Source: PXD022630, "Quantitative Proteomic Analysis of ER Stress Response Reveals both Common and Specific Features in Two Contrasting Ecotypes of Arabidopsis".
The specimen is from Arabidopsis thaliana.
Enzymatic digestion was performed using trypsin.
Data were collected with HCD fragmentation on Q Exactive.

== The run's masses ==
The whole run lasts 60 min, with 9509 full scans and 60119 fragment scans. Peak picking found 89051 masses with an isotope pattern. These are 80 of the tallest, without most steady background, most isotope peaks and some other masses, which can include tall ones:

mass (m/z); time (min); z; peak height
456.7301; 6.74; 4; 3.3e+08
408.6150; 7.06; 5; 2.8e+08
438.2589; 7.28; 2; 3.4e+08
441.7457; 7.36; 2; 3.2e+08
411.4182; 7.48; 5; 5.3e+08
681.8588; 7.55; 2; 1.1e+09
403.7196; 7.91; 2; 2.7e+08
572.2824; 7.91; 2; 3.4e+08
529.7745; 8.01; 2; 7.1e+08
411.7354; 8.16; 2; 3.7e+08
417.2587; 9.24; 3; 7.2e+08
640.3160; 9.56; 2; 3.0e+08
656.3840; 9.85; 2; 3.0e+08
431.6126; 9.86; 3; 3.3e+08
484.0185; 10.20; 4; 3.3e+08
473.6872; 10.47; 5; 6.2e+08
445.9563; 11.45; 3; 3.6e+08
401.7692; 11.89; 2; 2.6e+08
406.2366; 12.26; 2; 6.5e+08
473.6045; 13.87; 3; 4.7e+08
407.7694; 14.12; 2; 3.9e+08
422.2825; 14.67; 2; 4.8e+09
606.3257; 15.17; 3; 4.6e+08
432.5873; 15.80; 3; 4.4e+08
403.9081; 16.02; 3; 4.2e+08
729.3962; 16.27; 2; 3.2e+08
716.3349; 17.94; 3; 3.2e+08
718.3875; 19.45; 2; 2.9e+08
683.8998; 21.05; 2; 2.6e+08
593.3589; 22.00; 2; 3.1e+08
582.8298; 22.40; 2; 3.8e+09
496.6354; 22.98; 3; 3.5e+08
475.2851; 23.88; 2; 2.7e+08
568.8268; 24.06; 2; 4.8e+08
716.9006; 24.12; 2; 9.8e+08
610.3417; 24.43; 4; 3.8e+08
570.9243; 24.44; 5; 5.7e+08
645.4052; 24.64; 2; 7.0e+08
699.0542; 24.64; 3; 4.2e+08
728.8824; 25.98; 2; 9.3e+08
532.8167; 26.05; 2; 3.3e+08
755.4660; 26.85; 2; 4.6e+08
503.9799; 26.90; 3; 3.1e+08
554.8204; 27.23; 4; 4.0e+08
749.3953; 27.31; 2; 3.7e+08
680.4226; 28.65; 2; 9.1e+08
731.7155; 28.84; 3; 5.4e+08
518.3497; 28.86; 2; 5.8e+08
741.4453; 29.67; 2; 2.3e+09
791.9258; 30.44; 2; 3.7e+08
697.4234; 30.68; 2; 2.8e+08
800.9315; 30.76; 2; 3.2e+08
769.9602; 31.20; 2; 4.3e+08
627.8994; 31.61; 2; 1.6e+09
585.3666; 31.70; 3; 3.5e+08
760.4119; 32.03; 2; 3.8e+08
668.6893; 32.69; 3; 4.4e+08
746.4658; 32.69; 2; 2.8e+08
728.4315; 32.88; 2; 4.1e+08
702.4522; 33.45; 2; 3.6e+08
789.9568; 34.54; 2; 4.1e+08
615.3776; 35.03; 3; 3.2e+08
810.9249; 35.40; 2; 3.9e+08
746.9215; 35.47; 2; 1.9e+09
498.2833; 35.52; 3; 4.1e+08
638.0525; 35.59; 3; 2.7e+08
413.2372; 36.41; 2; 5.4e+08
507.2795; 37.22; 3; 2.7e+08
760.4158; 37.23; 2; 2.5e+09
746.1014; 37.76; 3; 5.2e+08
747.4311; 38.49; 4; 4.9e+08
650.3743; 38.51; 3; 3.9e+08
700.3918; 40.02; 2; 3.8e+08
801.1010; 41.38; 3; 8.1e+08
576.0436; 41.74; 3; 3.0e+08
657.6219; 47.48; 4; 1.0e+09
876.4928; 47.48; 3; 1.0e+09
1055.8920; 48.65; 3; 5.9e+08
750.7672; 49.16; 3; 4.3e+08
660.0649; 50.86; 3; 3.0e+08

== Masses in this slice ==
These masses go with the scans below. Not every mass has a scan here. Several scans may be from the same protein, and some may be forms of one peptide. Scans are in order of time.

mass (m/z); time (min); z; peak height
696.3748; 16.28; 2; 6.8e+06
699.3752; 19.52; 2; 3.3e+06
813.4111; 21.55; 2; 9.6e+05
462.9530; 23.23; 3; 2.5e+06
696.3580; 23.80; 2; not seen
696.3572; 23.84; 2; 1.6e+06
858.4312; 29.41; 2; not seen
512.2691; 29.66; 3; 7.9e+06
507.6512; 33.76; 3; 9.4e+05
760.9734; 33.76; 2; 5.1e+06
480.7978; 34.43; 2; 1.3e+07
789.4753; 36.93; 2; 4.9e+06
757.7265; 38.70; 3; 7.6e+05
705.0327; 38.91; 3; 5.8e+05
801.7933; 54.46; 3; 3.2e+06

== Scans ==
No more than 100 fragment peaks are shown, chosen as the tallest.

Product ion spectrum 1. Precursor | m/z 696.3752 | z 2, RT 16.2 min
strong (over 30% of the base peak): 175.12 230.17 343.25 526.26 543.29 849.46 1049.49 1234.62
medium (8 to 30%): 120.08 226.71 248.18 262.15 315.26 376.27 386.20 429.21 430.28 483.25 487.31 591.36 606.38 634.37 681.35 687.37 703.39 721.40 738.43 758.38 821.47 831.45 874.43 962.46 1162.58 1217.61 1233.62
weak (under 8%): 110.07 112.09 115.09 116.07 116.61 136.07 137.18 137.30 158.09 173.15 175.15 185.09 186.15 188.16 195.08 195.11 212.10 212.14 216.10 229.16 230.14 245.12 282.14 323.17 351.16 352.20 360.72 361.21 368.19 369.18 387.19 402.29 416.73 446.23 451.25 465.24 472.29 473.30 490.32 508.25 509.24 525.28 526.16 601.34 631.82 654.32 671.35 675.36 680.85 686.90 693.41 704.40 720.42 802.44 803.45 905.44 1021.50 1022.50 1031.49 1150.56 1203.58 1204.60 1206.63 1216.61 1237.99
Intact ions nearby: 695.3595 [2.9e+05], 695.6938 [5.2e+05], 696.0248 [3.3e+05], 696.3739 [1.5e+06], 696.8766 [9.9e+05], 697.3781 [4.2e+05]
Leading candidate: (+229.16)-LSGFSQPPSSR
How sure: 99%
Next best: -
From: DEAD-box ATP-dependent RNA helicase 3, chloroplastic (RH3, Q8L7S8)
Assignments: 175.12 [y1]; 262.15 [y2]; 446.23 [y4]; 543.29 [y5]; 671.35 [y6]; 758.38 [y7]; 905.44 [y8]; 962.46 [y9]; 1049.49 [y10]; 343.25 [b1]; 430.28 [b2]; 487.31 [b3]; 634.37 [b4]; 721.40 [b5]; 849.46 [b6]; 158.09 [y1-NH3]; 245.12 [y2-NH3]; 429.21 [y4-NH3]; 525.28 [y5-H2O]; 526.26 [y5-NH3]; 654.32 [y6-NH3]; 1031.49 [y10-H2O]; 703.39 [b5-H2O]; 831.45 [b6-H2O]; 315.26 [a1]; 402.29 [a2]; 606.38 [a4]; 693.41 [a5]; 821.47 [a6]; 687.37 [prec-H2O++]; 185.09 [internal-PS]; 195.11 [internal-PP]; 216.10 [internal-SQ]; 282.14 [internal-PPS]; 323.17 [internal-QPP]; 369.18 [internal-PPSS]; 112.09 [imm R-NH3]; 120.08 [imm F]; 230.17 [cleaved tag]; 704.40 [b5-H2O isotope]

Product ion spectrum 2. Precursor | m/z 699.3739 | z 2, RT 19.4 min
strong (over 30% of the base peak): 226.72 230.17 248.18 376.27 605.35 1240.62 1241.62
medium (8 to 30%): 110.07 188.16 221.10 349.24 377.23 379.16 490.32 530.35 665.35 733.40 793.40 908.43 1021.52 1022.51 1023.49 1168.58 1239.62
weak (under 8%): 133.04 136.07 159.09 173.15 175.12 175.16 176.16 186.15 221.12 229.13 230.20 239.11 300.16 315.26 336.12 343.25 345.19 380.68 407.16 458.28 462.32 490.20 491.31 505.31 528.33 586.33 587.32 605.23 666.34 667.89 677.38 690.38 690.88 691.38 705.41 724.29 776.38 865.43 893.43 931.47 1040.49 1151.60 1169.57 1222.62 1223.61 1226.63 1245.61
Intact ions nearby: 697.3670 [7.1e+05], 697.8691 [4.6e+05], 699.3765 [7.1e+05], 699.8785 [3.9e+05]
Leading candidate: (+229.16)-FLDQC(+57.02)EK(+229.16)
How sure: 99%
Next best: -
From: Protein-tyrosine-phosphatase IBR5 (IBR5, Q84JU4)
Assignments: 376.27 [y1]; 505.31 [y2]; 665.35 [y3]; 793.40 [y4]; 908.43 [y5]; 1021.52 [y6]; 377.23 [b1]; 490.32 [b2]; 605.35 [b3]; 733.40 [b4]; 893.43 [b5]; 776.38 [y4-NH3]; 349.24 [a1]; 462.32 [a2]; 705.41 [a4]; 865.43 [a5]; 690.38 [prec-H2O++]; 133.04 [imm C(cam)]; 230.17 [cleaved tag]; 666.34 [y3 isotope]

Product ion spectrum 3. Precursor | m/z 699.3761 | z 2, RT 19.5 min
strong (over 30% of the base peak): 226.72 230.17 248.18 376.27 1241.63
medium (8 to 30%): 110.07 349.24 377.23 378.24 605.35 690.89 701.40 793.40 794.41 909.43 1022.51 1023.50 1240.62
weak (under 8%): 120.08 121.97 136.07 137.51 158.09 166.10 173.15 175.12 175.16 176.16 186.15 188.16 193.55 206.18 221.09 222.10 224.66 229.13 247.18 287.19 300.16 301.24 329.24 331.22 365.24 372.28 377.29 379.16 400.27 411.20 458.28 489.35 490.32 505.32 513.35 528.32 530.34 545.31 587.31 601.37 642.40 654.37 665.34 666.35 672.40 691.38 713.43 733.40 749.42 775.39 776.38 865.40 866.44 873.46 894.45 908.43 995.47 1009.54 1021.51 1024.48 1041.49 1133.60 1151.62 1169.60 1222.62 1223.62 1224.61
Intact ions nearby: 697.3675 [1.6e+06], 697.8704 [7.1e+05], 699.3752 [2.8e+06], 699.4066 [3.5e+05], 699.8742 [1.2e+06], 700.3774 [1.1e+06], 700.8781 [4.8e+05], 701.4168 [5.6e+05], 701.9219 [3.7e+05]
Same precursor as scan 2 and at about the same time. Shared peaks include scan 2's b3, b4, y1, y2, y3, y4, y5 and y6.
Leading candidate: (+229.16)-FLDQC(+57.02)EK(+229.16)
How sure: 99%
Next best: -
From: Protein-tyrosine-phosphatase IBR5 (IBR5, Q84JU4)
Assignments: 376.27 [y1]; 505.32 [y2]; 665.34 [y3]; 793.40 [y4]; 908.43 [y5]; 1021.51 [y6]; 377.23 [b1]; 490.32 [b2]; 605.35 [b3]; 733.40 [b4]; 775.39 [y4-H2O]; 776.38 [y4-NH3]; 349.24 [a1]; 120.08 [imm F]; 230.17 [cleaved tag]; 378.24 [b1 isotope]

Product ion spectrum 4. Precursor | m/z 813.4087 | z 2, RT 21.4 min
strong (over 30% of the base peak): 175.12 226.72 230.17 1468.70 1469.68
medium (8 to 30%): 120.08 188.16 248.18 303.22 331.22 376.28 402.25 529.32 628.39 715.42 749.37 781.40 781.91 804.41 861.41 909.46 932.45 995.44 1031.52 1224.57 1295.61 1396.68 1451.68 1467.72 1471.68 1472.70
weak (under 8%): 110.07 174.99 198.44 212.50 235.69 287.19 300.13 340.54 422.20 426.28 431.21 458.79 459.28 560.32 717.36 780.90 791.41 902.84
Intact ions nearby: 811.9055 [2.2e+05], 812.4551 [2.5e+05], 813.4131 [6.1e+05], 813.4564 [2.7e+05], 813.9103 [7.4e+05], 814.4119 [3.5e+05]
Leading candidate: (+229.16)-TAGEESGAVFC(+57.02)IR
How sure: 99%
Next best: -
From: Subtilisin-like protease SBT1.1 (SBTI1.1, Q84WS0)
Assignments: 175.12 [y1]; 909.46 [y8]; 1224.57 [y11]; 1295.61 [y12]; 331.22 [b1]; 402.25 [b2]; 459.28 [b3]; 717.36 [b5]; 804.41 [b6]; 861.41 [b7]; 932.45 [b8]; 1031.52 [b9]; 1451.68 [b12]; 431.21 [y3-NH3]; 303.22 [a1]; 120.08 [imm F]; 230.17 [cleaved tag]

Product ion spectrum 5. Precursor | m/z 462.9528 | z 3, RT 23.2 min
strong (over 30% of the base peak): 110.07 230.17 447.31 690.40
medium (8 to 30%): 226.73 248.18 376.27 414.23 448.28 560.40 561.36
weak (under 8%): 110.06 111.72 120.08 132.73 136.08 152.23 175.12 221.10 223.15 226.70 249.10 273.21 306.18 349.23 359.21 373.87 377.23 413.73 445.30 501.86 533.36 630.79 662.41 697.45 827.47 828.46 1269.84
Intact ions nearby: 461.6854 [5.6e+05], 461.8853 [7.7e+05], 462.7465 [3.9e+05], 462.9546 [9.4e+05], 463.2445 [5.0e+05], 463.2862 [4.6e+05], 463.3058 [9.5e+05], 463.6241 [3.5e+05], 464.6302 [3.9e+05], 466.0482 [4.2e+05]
Leading candidate: (+229.16)-FALEHIAK(+229.16)
How sure: 99%
Next best: -
From: Regulatory-associated protein of TOR 1 (RAPTOR1, Q93YQ1)
Assignments: 376.27 [y1]; 447.31 [y2]; 560.40 [y3]; 697.45 [y4]; 349.23 [y4++]; 377.23 [b1]; 448.28 [b2]; 561.36 [b3]; 690.40 [b4]; 827.47 [b5]; 414.23 [b5++]; 533.36 [a3]; 662.41 [a4]; 110.07 [imm H]; 120.08 [imm F]; 230.17 [cleaved tag]

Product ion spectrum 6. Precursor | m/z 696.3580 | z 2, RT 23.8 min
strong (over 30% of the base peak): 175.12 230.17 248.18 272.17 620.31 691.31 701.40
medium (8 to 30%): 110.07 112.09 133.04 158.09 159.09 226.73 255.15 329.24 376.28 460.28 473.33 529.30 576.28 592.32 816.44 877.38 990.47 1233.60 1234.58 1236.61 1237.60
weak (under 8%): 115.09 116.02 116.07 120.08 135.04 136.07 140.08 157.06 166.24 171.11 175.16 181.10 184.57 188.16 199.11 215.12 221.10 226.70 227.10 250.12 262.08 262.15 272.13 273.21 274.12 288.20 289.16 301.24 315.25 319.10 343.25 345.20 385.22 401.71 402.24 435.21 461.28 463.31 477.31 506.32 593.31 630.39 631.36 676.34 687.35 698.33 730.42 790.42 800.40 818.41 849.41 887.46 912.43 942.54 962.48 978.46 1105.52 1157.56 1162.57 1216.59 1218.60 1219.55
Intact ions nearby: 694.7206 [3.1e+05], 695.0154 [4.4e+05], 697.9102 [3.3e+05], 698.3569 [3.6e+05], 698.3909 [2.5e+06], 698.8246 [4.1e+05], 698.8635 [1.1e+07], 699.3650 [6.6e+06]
Leading candidate: (+229.16)-GSSDDWLIGGR
How sure: 99%
Next best: -
From: DEAD-box ATP-dependent RNA helicase 3, chloroplastic (RH3, Q8L7S8)
Assignments: 175.12 [y1]; 289.16 [y3]; 402.24 [y4]; 701.40 [y6]; 816.44 [y7]; 1105.52 [y10]; 576.28 [b4]; 691.31 [b5]; 877.38 [b6]; 990.47 [b7]; 158.09 [y1-NH3]; 215.12 [y2-NH3]; 272.13 [y3-NH3]; 385.22 [y4-NH3]; 962.48 [a7]; 687.35 [prec-H2O++]; 112.09 [imm R-NH3]; 159.09 [imm W]; 230.17 [cleaved tag]

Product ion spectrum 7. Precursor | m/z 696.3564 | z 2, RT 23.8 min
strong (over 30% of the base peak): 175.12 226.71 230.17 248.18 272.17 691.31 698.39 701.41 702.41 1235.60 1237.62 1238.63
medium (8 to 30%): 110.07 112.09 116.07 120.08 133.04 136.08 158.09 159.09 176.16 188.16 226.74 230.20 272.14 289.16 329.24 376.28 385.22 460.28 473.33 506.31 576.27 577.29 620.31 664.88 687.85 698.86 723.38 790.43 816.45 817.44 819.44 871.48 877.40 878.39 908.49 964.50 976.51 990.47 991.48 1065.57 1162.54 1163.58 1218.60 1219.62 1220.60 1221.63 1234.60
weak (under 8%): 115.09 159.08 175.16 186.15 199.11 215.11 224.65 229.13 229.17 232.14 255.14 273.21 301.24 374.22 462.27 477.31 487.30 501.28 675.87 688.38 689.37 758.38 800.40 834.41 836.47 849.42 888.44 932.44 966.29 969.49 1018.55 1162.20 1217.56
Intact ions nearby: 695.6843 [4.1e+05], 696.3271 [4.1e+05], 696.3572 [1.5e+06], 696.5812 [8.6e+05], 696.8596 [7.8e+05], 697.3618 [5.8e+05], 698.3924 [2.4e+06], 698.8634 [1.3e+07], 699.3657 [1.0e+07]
Same precursor as scan 6 and at about the same time. The peaks in common include scan 6's b4, b5, b6, b7, y1, y3, y6 and y7.
Leading candidate: (+229.16)-GSSDDWLIGGR
How sure: 99%
Next best: -
From: DEAD-box ATP-dependent RNA helicase 3, chloroplastic (RH3, Q8L7S8)
Assignments: 175.12 [y1]; 232.14 [y2]; 289.16 [y3]; 701.41 [y6]; 816.45 [y7]; 374.22 [b2]; 576.27 [b4]; 691.31 [b5]; 877.40 [b6]; 990.47 [b7]; 1217.56 [b10]; 158.09 [y1-NH3]; 215.11 [y2-NH3]; 272.14 [y3-NH3]; 385.22 [y4-NH3]; 687.85 [prec-NH3++]; 112.09 [imm R-NH3]; 159.09 [imm W]; 230.17 [cleaved tag]; 878.39 [b6 isotope]

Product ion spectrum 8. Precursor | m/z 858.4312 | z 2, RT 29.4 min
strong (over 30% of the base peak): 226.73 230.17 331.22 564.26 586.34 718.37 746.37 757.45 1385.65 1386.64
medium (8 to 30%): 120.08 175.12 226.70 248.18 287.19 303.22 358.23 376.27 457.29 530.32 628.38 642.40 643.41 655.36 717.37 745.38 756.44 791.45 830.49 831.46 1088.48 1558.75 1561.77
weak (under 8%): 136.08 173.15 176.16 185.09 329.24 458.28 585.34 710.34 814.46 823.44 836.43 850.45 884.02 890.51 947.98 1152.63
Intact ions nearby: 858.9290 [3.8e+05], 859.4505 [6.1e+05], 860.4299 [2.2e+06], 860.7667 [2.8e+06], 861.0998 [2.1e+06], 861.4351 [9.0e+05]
Leading candidate: (+229.16)-TPSIYVFDC(+57.02)SAAR
How sure: 99%
Next best: -
From: Regulatory-associated protein of TOR 1 (RAPTOR1, Q93YQ1)
Assignments: 175.12 [y1]; 564.26 [y5]; 1088.48 [y9]; 1385.65 [y12]; 331.22 [b1]; 628.38 [b4]; 791.45 [b5]; 890.51 [b6]; 1152.63 [b8]; 303.22 [a1]; 120.08 [imm F]; 136.08 [imm Y]; 230.17 [cleaved tag]; 1386.64 [y12 isotope]

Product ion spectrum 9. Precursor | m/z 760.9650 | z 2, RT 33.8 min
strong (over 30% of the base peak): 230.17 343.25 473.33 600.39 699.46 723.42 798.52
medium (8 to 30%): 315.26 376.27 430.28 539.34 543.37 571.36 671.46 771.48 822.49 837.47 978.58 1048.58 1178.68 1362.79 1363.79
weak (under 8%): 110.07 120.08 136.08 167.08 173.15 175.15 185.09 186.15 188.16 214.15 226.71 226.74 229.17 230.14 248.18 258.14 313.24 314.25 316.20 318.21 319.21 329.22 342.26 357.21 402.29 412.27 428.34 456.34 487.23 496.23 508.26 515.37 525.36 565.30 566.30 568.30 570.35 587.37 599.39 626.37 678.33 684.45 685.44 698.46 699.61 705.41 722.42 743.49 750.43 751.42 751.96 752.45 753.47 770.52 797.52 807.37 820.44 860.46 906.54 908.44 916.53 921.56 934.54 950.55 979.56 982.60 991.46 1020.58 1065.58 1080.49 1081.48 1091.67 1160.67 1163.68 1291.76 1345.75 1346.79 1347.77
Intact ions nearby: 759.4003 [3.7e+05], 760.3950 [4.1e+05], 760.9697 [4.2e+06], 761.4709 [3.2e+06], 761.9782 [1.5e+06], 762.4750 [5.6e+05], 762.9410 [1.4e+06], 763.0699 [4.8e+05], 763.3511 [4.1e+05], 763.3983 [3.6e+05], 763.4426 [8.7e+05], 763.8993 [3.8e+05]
Leading candidate: (+229.16)-ISLGVVPSYK(+229.16)
How sure: 90%
Next best: -
From: Carbamoyl phosphate synthase arginine-specific large chain, chloroplastic (CARB, Q42601)
Assignments: 376.27 [y1]; 539.34 [y2]; 626.37 [y3]; 723.42 [y4]; 822.49 [y5]; 921.56 [y6]; 978.58 [y7]; 1091.67 [y8]; 1178.68 [y9]; 343.25 [b1]; 430.28 [b2]; 543.37 [b3]; 600.39 [b4]; 699.46 [b5]; 798.52 [b6]; 982.60 [b8]; 705.41 [y4-H2O]; 412.27 [b2-H2O]; 525.36 [b3-H2O]; 315.26 [a1]; 402.29 [a2]; 515.37 [a3]; 671.46 [a5]; 770.52 [a6]; 167.08 [internal-PS-H2O]; 185.09 [internal-PS]; 258.14 [internal-SLG]; 357.21 [internal-SLGV]; 136.08 [imm Y]; 230.17 [cleaved tag]

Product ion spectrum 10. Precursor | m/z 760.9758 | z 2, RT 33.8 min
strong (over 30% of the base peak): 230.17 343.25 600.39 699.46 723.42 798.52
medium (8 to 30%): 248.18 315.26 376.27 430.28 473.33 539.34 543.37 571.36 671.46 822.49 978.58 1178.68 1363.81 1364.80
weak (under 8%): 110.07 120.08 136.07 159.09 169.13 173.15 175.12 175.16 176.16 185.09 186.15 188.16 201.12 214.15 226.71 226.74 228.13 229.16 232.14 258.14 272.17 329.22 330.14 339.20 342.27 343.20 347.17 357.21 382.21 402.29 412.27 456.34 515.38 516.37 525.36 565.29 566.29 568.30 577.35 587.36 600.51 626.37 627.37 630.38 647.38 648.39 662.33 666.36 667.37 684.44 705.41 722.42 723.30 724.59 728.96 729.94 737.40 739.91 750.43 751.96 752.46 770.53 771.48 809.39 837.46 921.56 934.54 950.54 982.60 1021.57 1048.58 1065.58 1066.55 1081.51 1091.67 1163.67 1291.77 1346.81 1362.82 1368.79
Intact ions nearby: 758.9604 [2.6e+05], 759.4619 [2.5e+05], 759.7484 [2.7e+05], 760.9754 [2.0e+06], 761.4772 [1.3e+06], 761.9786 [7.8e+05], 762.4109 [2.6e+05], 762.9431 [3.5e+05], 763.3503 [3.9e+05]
The same precursor as scan 9 and at about the same time. The peaks in common include that scan's y2, y3, y4, y5, y6, y7, y8 and y9.
Leading candidate: (+229.16)-ISLGVVPSYK(+229.16)
How sure: 99%
Next best: -
From: Carbamoyl phosphate synthase arginine-specific large chain, chloroplastic (CARB, Q42601)
Assignments: 376.27 [y1]; 539.34 [y2]; 626.37 [y3]; 723.42 [y4]; 822.49 [y5]; 921.56 [y6]; 978.58 [y7]; 1091.67 [y8]; 1178.68 [y9]; 343.25 [b1]; 430.28 [b2]; 543.37 [b3]; 600.39 [b4]; 699.46 [b5]; 798.52 [b6]; 982.60 [b8]; 705.41 [y4-H2O]; 412.27 [b2-H2O]; 525.36 [b3-H2O]; 315.26 [a1]; 402.29 [a2]; 515.38 [a3]; 671.46 [a5]; 770.53 [a6]; 751.96 [prec-H2O++]; 752.46 [prec-NH3++]; 185.09 [internal-PS]; 201.12 [internal-SL]; 258.14 [internal-SLG]; 357.21 [internal-SLGV]; 136.07 [imm Y]; 230.17 [cleaved tag]; 516.37 [a3 isotope]; 627.37 [y3 isotope]

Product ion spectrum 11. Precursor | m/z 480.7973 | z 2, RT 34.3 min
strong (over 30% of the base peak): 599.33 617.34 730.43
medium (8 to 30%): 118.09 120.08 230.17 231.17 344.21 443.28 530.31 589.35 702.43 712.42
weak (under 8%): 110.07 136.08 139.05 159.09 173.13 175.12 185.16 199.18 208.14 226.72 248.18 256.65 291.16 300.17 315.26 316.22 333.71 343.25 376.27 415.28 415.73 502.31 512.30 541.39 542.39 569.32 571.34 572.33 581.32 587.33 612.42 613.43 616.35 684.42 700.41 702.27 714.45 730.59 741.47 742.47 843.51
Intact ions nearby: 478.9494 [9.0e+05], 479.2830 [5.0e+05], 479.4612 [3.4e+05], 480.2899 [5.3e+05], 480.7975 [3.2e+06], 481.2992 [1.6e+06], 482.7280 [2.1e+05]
Leading candidate: (+229.16)-NVSSLLV
How sure: 99%
Next best: -
From: Carbamoyl phosphate synthase arginine-specific large chain, chloroplastic (CARB, Q42601)
Assignments: 118.09 [y1]; 231.17 [y2]; 344.21 [b1]; 443.28 [b2]; 530.31 [b3]; 617.34 [b4]; 730.43 [b5]; 843.51 [b6]; 512.30 [b3-H2O]; 599.33 [b4-H2O]; 712.42 [b5-H2O]; 316.22 [a1]; 415.28 [a2]; 502.31 [a3]; 589.35 [a4]; 702.43 [a5]; 230.17 [cleaved tag]

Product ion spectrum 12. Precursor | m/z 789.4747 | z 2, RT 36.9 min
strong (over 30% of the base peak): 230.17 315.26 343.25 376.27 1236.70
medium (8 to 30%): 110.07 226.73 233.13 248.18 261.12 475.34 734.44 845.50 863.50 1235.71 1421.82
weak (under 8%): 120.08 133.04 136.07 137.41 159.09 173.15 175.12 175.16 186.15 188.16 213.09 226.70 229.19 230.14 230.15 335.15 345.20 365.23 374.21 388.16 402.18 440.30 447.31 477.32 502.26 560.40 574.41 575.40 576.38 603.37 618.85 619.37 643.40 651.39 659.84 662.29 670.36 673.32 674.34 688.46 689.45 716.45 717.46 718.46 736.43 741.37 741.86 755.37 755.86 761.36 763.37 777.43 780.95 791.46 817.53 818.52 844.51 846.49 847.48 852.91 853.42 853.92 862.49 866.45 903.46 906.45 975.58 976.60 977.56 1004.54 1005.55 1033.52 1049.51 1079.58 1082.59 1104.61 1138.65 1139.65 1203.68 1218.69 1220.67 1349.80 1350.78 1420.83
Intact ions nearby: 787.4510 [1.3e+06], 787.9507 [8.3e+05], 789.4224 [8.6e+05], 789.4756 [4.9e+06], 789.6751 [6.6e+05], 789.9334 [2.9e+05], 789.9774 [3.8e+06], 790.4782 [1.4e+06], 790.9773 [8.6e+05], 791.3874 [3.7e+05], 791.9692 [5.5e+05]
Leading candidate: (+229.16)-LPYLQC(+57.02)VVK(+229.16)
How sure: 99%
Next best: -
From: Cytochrome P450 98A3 (CYP98A3, O22203) (or a close relative)
Assignments: 376.27 [y1]; 475.34 [y2]; 574.41 [y3]; 734.44 [y4]; 862.49 [y5]; 975.58 [y6]; 1138.65 [y7]; 1235.71 [y8]; 343.25 [b1]; 440.30 [b2]; 603.37 [b3]; 716.45 [b4]; 844.51 [b5]; 1004.54 [b6]; 1218.69 [y8-NH3]; 315.26 [a1]; 688.46 [a4]; 780.95 [prec-NH3++]; 374.21 [internal-PYL]; 388.16 [internal-QC(+57.02)V]; 402.18 [internal-LQC(+57.02)]; 502.26 [internal-PYLQ]; 662.29 [internal-PYLQC(+57.02)]; 761.36 [internal-PYLQC(+57.02)V]; 133.04 [imm C(cam)]; 136.07 [imm Y]; 230.17 [cleaved tag]

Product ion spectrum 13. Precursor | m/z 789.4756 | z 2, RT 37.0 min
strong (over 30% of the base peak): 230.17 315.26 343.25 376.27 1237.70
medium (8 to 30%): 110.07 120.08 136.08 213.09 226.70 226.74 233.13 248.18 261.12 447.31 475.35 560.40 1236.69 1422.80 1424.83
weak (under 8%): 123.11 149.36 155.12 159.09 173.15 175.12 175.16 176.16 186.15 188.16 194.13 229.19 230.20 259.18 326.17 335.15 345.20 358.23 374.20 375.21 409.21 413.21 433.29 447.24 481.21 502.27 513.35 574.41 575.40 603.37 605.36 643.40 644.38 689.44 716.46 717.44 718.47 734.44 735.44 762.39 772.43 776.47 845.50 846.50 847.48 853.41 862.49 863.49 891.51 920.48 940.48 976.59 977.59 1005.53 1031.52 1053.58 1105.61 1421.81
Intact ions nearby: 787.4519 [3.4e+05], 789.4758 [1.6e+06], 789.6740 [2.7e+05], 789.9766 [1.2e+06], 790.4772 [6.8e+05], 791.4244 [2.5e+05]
Same precursor as scan 12 and at about the same time. The peaks in common include scan 12's b1, b3, b4, y1, y2, y3, y4 and y5.
Leading candidate: (+229.16)-LPYLQC(+57.02)VVK(+229.16)
How sure: 99%
Next best: -
From: Cytochrome P450 98A3 (CYP98A3, O22203) (or a close relative)
Assignments: 376.27 [y1]; 475.35 [y2]; 574.41 [y3]; 734.44 [y4]; 862.49 [y5]; 343.25 [b1]; 603.37 [b3]; 716.46 [b4]; 315.26 [a1]; 374.20 [internal-PYL]; 502.27 [internal-PYLQ]; 136.08 [imm Y]; 230.17 [cleaved tag]

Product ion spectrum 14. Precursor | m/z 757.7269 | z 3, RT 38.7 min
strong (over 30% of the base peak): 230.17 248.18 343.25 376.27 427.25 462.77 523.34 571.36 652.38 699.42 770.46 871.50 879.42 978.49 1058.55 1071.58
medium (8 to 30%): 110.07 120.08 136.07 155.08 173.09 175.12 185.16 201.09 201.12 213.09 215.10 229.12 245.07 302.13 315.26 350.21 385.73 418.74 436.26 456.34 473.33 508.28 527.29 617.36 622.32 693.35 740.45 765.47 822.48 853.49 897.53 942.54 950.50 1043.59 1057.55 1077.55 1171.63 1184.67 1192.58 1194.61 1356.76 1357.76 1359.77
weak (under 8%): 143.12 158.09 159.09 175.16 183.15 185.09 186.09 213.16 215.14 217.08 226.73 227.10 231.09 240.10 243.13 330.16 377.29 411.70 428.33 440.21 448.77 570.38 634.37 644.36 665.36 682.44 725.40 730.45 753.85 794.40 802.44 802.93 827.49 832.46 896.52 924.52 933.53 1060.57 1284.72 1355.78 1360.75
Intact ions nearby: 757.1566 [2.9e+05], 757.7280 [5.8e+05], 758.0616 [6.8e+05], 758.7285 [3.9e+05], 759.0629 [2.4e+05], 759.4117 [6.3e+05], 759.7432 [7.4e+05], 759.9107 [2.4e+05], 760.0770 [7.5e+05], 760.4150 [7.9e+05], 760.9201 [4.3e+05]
Leading candidate: (+229.16)-FMNAEGVVDEQGLEFK(+229.16)
How sure: 99%
Next best: -
From: Cytochrome P450 98A3 (CYP98A3, O22203)
Assignments: 376.27 [y1]; 523.34 [y2]; 652.38 [y3]; 765.47 [y4]; 822.48 [y5]; 1194.61 [y8]; 725.40 [y11++]; 508.28 [b2]; 622.32 [b3]; 693.35 [b4]; 879.42 [b6]; 978.49 [b7]; 1077.55 [b8]; 1192.58 [b9]; 634.37 [y3-H2O]; 933.53 [y6-NH3]; 665.36 [a4]; 950.50 [a7]; 120.08 [imm F]; 230.17 [cleaved tag]

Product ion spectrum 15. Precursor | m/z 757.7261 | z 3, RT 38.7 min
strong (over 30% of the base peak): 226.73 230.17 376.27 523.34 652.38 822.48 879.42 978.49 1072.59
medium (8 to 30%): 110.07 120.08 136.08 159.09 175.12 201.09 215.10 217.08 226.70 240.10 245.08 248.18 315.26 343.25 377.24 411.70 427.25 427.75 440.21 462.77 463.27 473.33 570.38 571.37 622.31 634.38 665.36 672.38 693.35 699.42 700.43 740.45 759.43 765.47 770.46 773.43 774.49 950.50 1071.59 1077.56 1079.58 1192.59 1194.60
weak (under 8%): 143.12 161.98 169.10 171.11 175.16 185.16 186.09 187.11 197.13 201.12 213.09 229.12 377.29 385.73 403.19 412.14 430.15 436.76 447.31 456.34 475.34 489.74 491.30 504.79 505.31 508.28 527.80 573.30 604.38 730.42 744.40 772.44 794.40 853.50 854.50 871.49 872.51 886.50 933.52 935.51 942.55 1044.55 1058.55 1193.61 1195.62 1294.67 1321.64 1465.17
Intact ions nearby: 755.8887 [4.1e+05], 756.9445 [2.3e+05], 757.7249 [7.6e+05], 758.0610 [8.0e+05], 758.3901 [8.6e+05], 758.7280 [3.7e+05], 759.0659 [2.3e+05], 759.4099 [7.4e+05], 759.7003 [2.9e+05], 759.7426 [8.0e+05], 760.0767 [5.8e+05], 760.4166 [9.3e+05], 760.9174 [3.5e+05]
Same precursor as scan 14 and at about the same time. Shared peaks include scan 14's b8, b9, y1, y2, y3, y4, y5 and y8.
Leading candidate: (+229.16)-FMNAEGVVDEQGLEFK(+229.16)
How sure: 99%
Next best: -
From: Cytochrome P450 98A3 (CYP98A3, O22203)
Assignments: 376.27 [y1]; 523.34 [y2]; 652.38 [y3]; 765.47 [y4]; 822.48 [y5]; 1079.58 [y7]; 1194.60 [y8]; 377.24 [b1]; 508.28 [b2]; 622.31 [b3]; 693.35 [b4]; 879.42 [b6]; 978.49 [b7]; 1077.56 [b8]; 1192.59 [b9]; 1321.64 [b10]; 634.38 [y3-H2O]; 933.52 [y6-NH3]; 665.36 [a4]; 950.50 [a7]; 143.12 [internal-GL-CO]; 171.11 [internal-GL]; 186.09 [internal-NA]; 187.11 [internal-VD-CO]; 201.09 [internal-AE]; 215.10 [internal-VD]; 217.08 [internal-DE-CO]; 245.08 [internal-DE]; 430.15 [internal-DEQG]; 120.08 [imm F]; 230.17 [cleaved tag]; 1193.61 [b9 isotope]; 1195.62 [y8 isotope]

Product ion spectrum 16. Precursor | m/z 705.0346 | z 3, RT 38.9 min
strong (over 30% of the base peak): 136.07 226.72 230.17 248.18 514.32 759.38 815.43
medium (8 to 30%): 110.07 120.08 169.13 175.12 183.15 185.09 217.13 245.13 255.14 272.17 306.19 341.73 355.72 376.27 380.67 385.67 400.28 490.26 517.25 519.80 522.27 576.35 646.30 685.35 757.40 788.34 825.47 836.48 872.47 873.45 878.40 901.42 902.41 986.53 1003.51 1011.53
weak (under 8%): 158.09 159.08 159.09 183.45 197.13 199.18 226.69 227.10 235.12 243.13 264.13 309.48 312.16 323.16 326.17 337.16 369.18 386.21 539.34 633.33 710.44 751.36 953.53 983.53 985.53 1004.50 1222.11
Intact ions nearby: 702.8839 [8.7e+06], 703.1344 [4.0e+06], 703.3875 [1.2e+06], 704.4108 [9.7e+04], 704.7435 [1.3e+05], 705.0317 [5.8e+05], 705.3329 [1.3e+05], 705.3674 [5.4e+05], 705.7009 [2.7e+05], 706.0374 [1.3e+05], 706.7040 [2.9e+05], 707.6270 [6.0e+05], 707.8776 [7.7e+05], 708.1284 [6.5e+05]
Leading candidate: (+229.16)-AVNPVDGEVMIIEMNPR
How sure: 99%
Next best: -
From: Carbamoyl phosphate synthase arginine-specific large chain, chloroplastic (CARB, Q42601)
Assignments: 175.12 [y1]; 272.17 [y2]; 386.21 [y3]; 517.25 [y4]; 646.30 [y5]; 759.38 [y6]; 872.47 [y7]; 1003.51 [y8]; 400.28 [b2]; 514.32 [b3]; 710.44 [b5]; 825.47 [b6]; 1011.53 [b8]; 158.09 [y1-NH3]; 255.14 [y2-NH3]; 369.18 [y3-NH3]; 185.09 [y3-NH3++]; 985.53 [y8-H2O]; 983.53 [a8]; 312.16 [internal-PVD]; 230.17 [cleaved tag]

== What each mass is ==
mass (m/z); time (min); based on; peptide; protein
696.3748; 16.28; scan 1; (+229.16)-LSGFSQPPSSR; RH3
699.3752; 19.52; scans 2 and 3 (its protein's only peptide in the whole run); (+229.16)-FLDQC(+57.02)EK(+229.16); IBR5 (rests on one peptide)
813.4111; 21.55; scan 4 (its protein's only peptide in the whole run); (+229.16)-TAGEESGAVFC(+57.02)IR; SBTI1.1 (rests on one peptide)
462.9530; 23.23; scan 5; (+229.16)-FALEHIAK(+229.16); RAPTOR1
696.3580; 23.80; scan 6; (+229.16)-GSSDDWLIGGR; RH3
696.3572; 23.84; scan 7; (+229.16)-GSSDDWLIGGR; RH3
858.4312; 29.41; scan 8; (+229.16)-TPSIYVFDC(+57.02)SAAR; RAPTOR1
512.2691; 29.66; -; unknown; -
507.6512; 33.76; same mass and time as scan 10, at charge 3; (+229.16)-ISLGVVPSYK(+229.16); CARB
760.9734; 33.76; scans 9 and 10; (+229.16)-ISLGVVPSYK(+229.16); CARB
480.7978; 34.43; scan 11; (+229.16)-NVSSLLV; CARB
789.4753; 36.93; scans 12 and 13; (+229.16)-LPYLQC(+57.02)VVK(+229.16); CYP98A3 (or a close relative)
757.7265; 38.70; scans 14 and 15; (+229.16)-FMNAEGVVDEQGLEFK(+229.16); CYP98A3
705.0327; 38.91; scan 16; (+229.16)-AVNPVDGEVMIIEMNPR; CARB
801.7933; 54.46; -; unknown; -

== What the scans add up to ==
- Scans 1, 6 and 7: 2 peptides of DEAD-box ATP-dependent RNA helicase 3, chloroplastic (RH3, Q8L7S8). These scans cover residues 530-540 and 701-711 of its 748 residues.
- Scans 5 and 8: 2 peptides of Regulatory-associated protein of TOR 1 (RAPTOR1, Q93YQ1). These scans cover residues 237-249 and 998-1005 of its 1344 residues.
- Scans 9, 10, 11 and 16: 3 peptides of Carbamoyl phosphate synthase arginine-specific large chain, chloroplastic (CARB, Q42601). These scans cover residues 379-395, 609-618 and 1181-1187 of its 1187 residues.
- Scans 12, 13, 14 and 15: 2 peptides of Cytochrome P450 98A3 (CYP98A3, O22203). These scans cover residues 191-206 and 347-355 of its 508 residues. 1 of the peptides could also come from a close relative.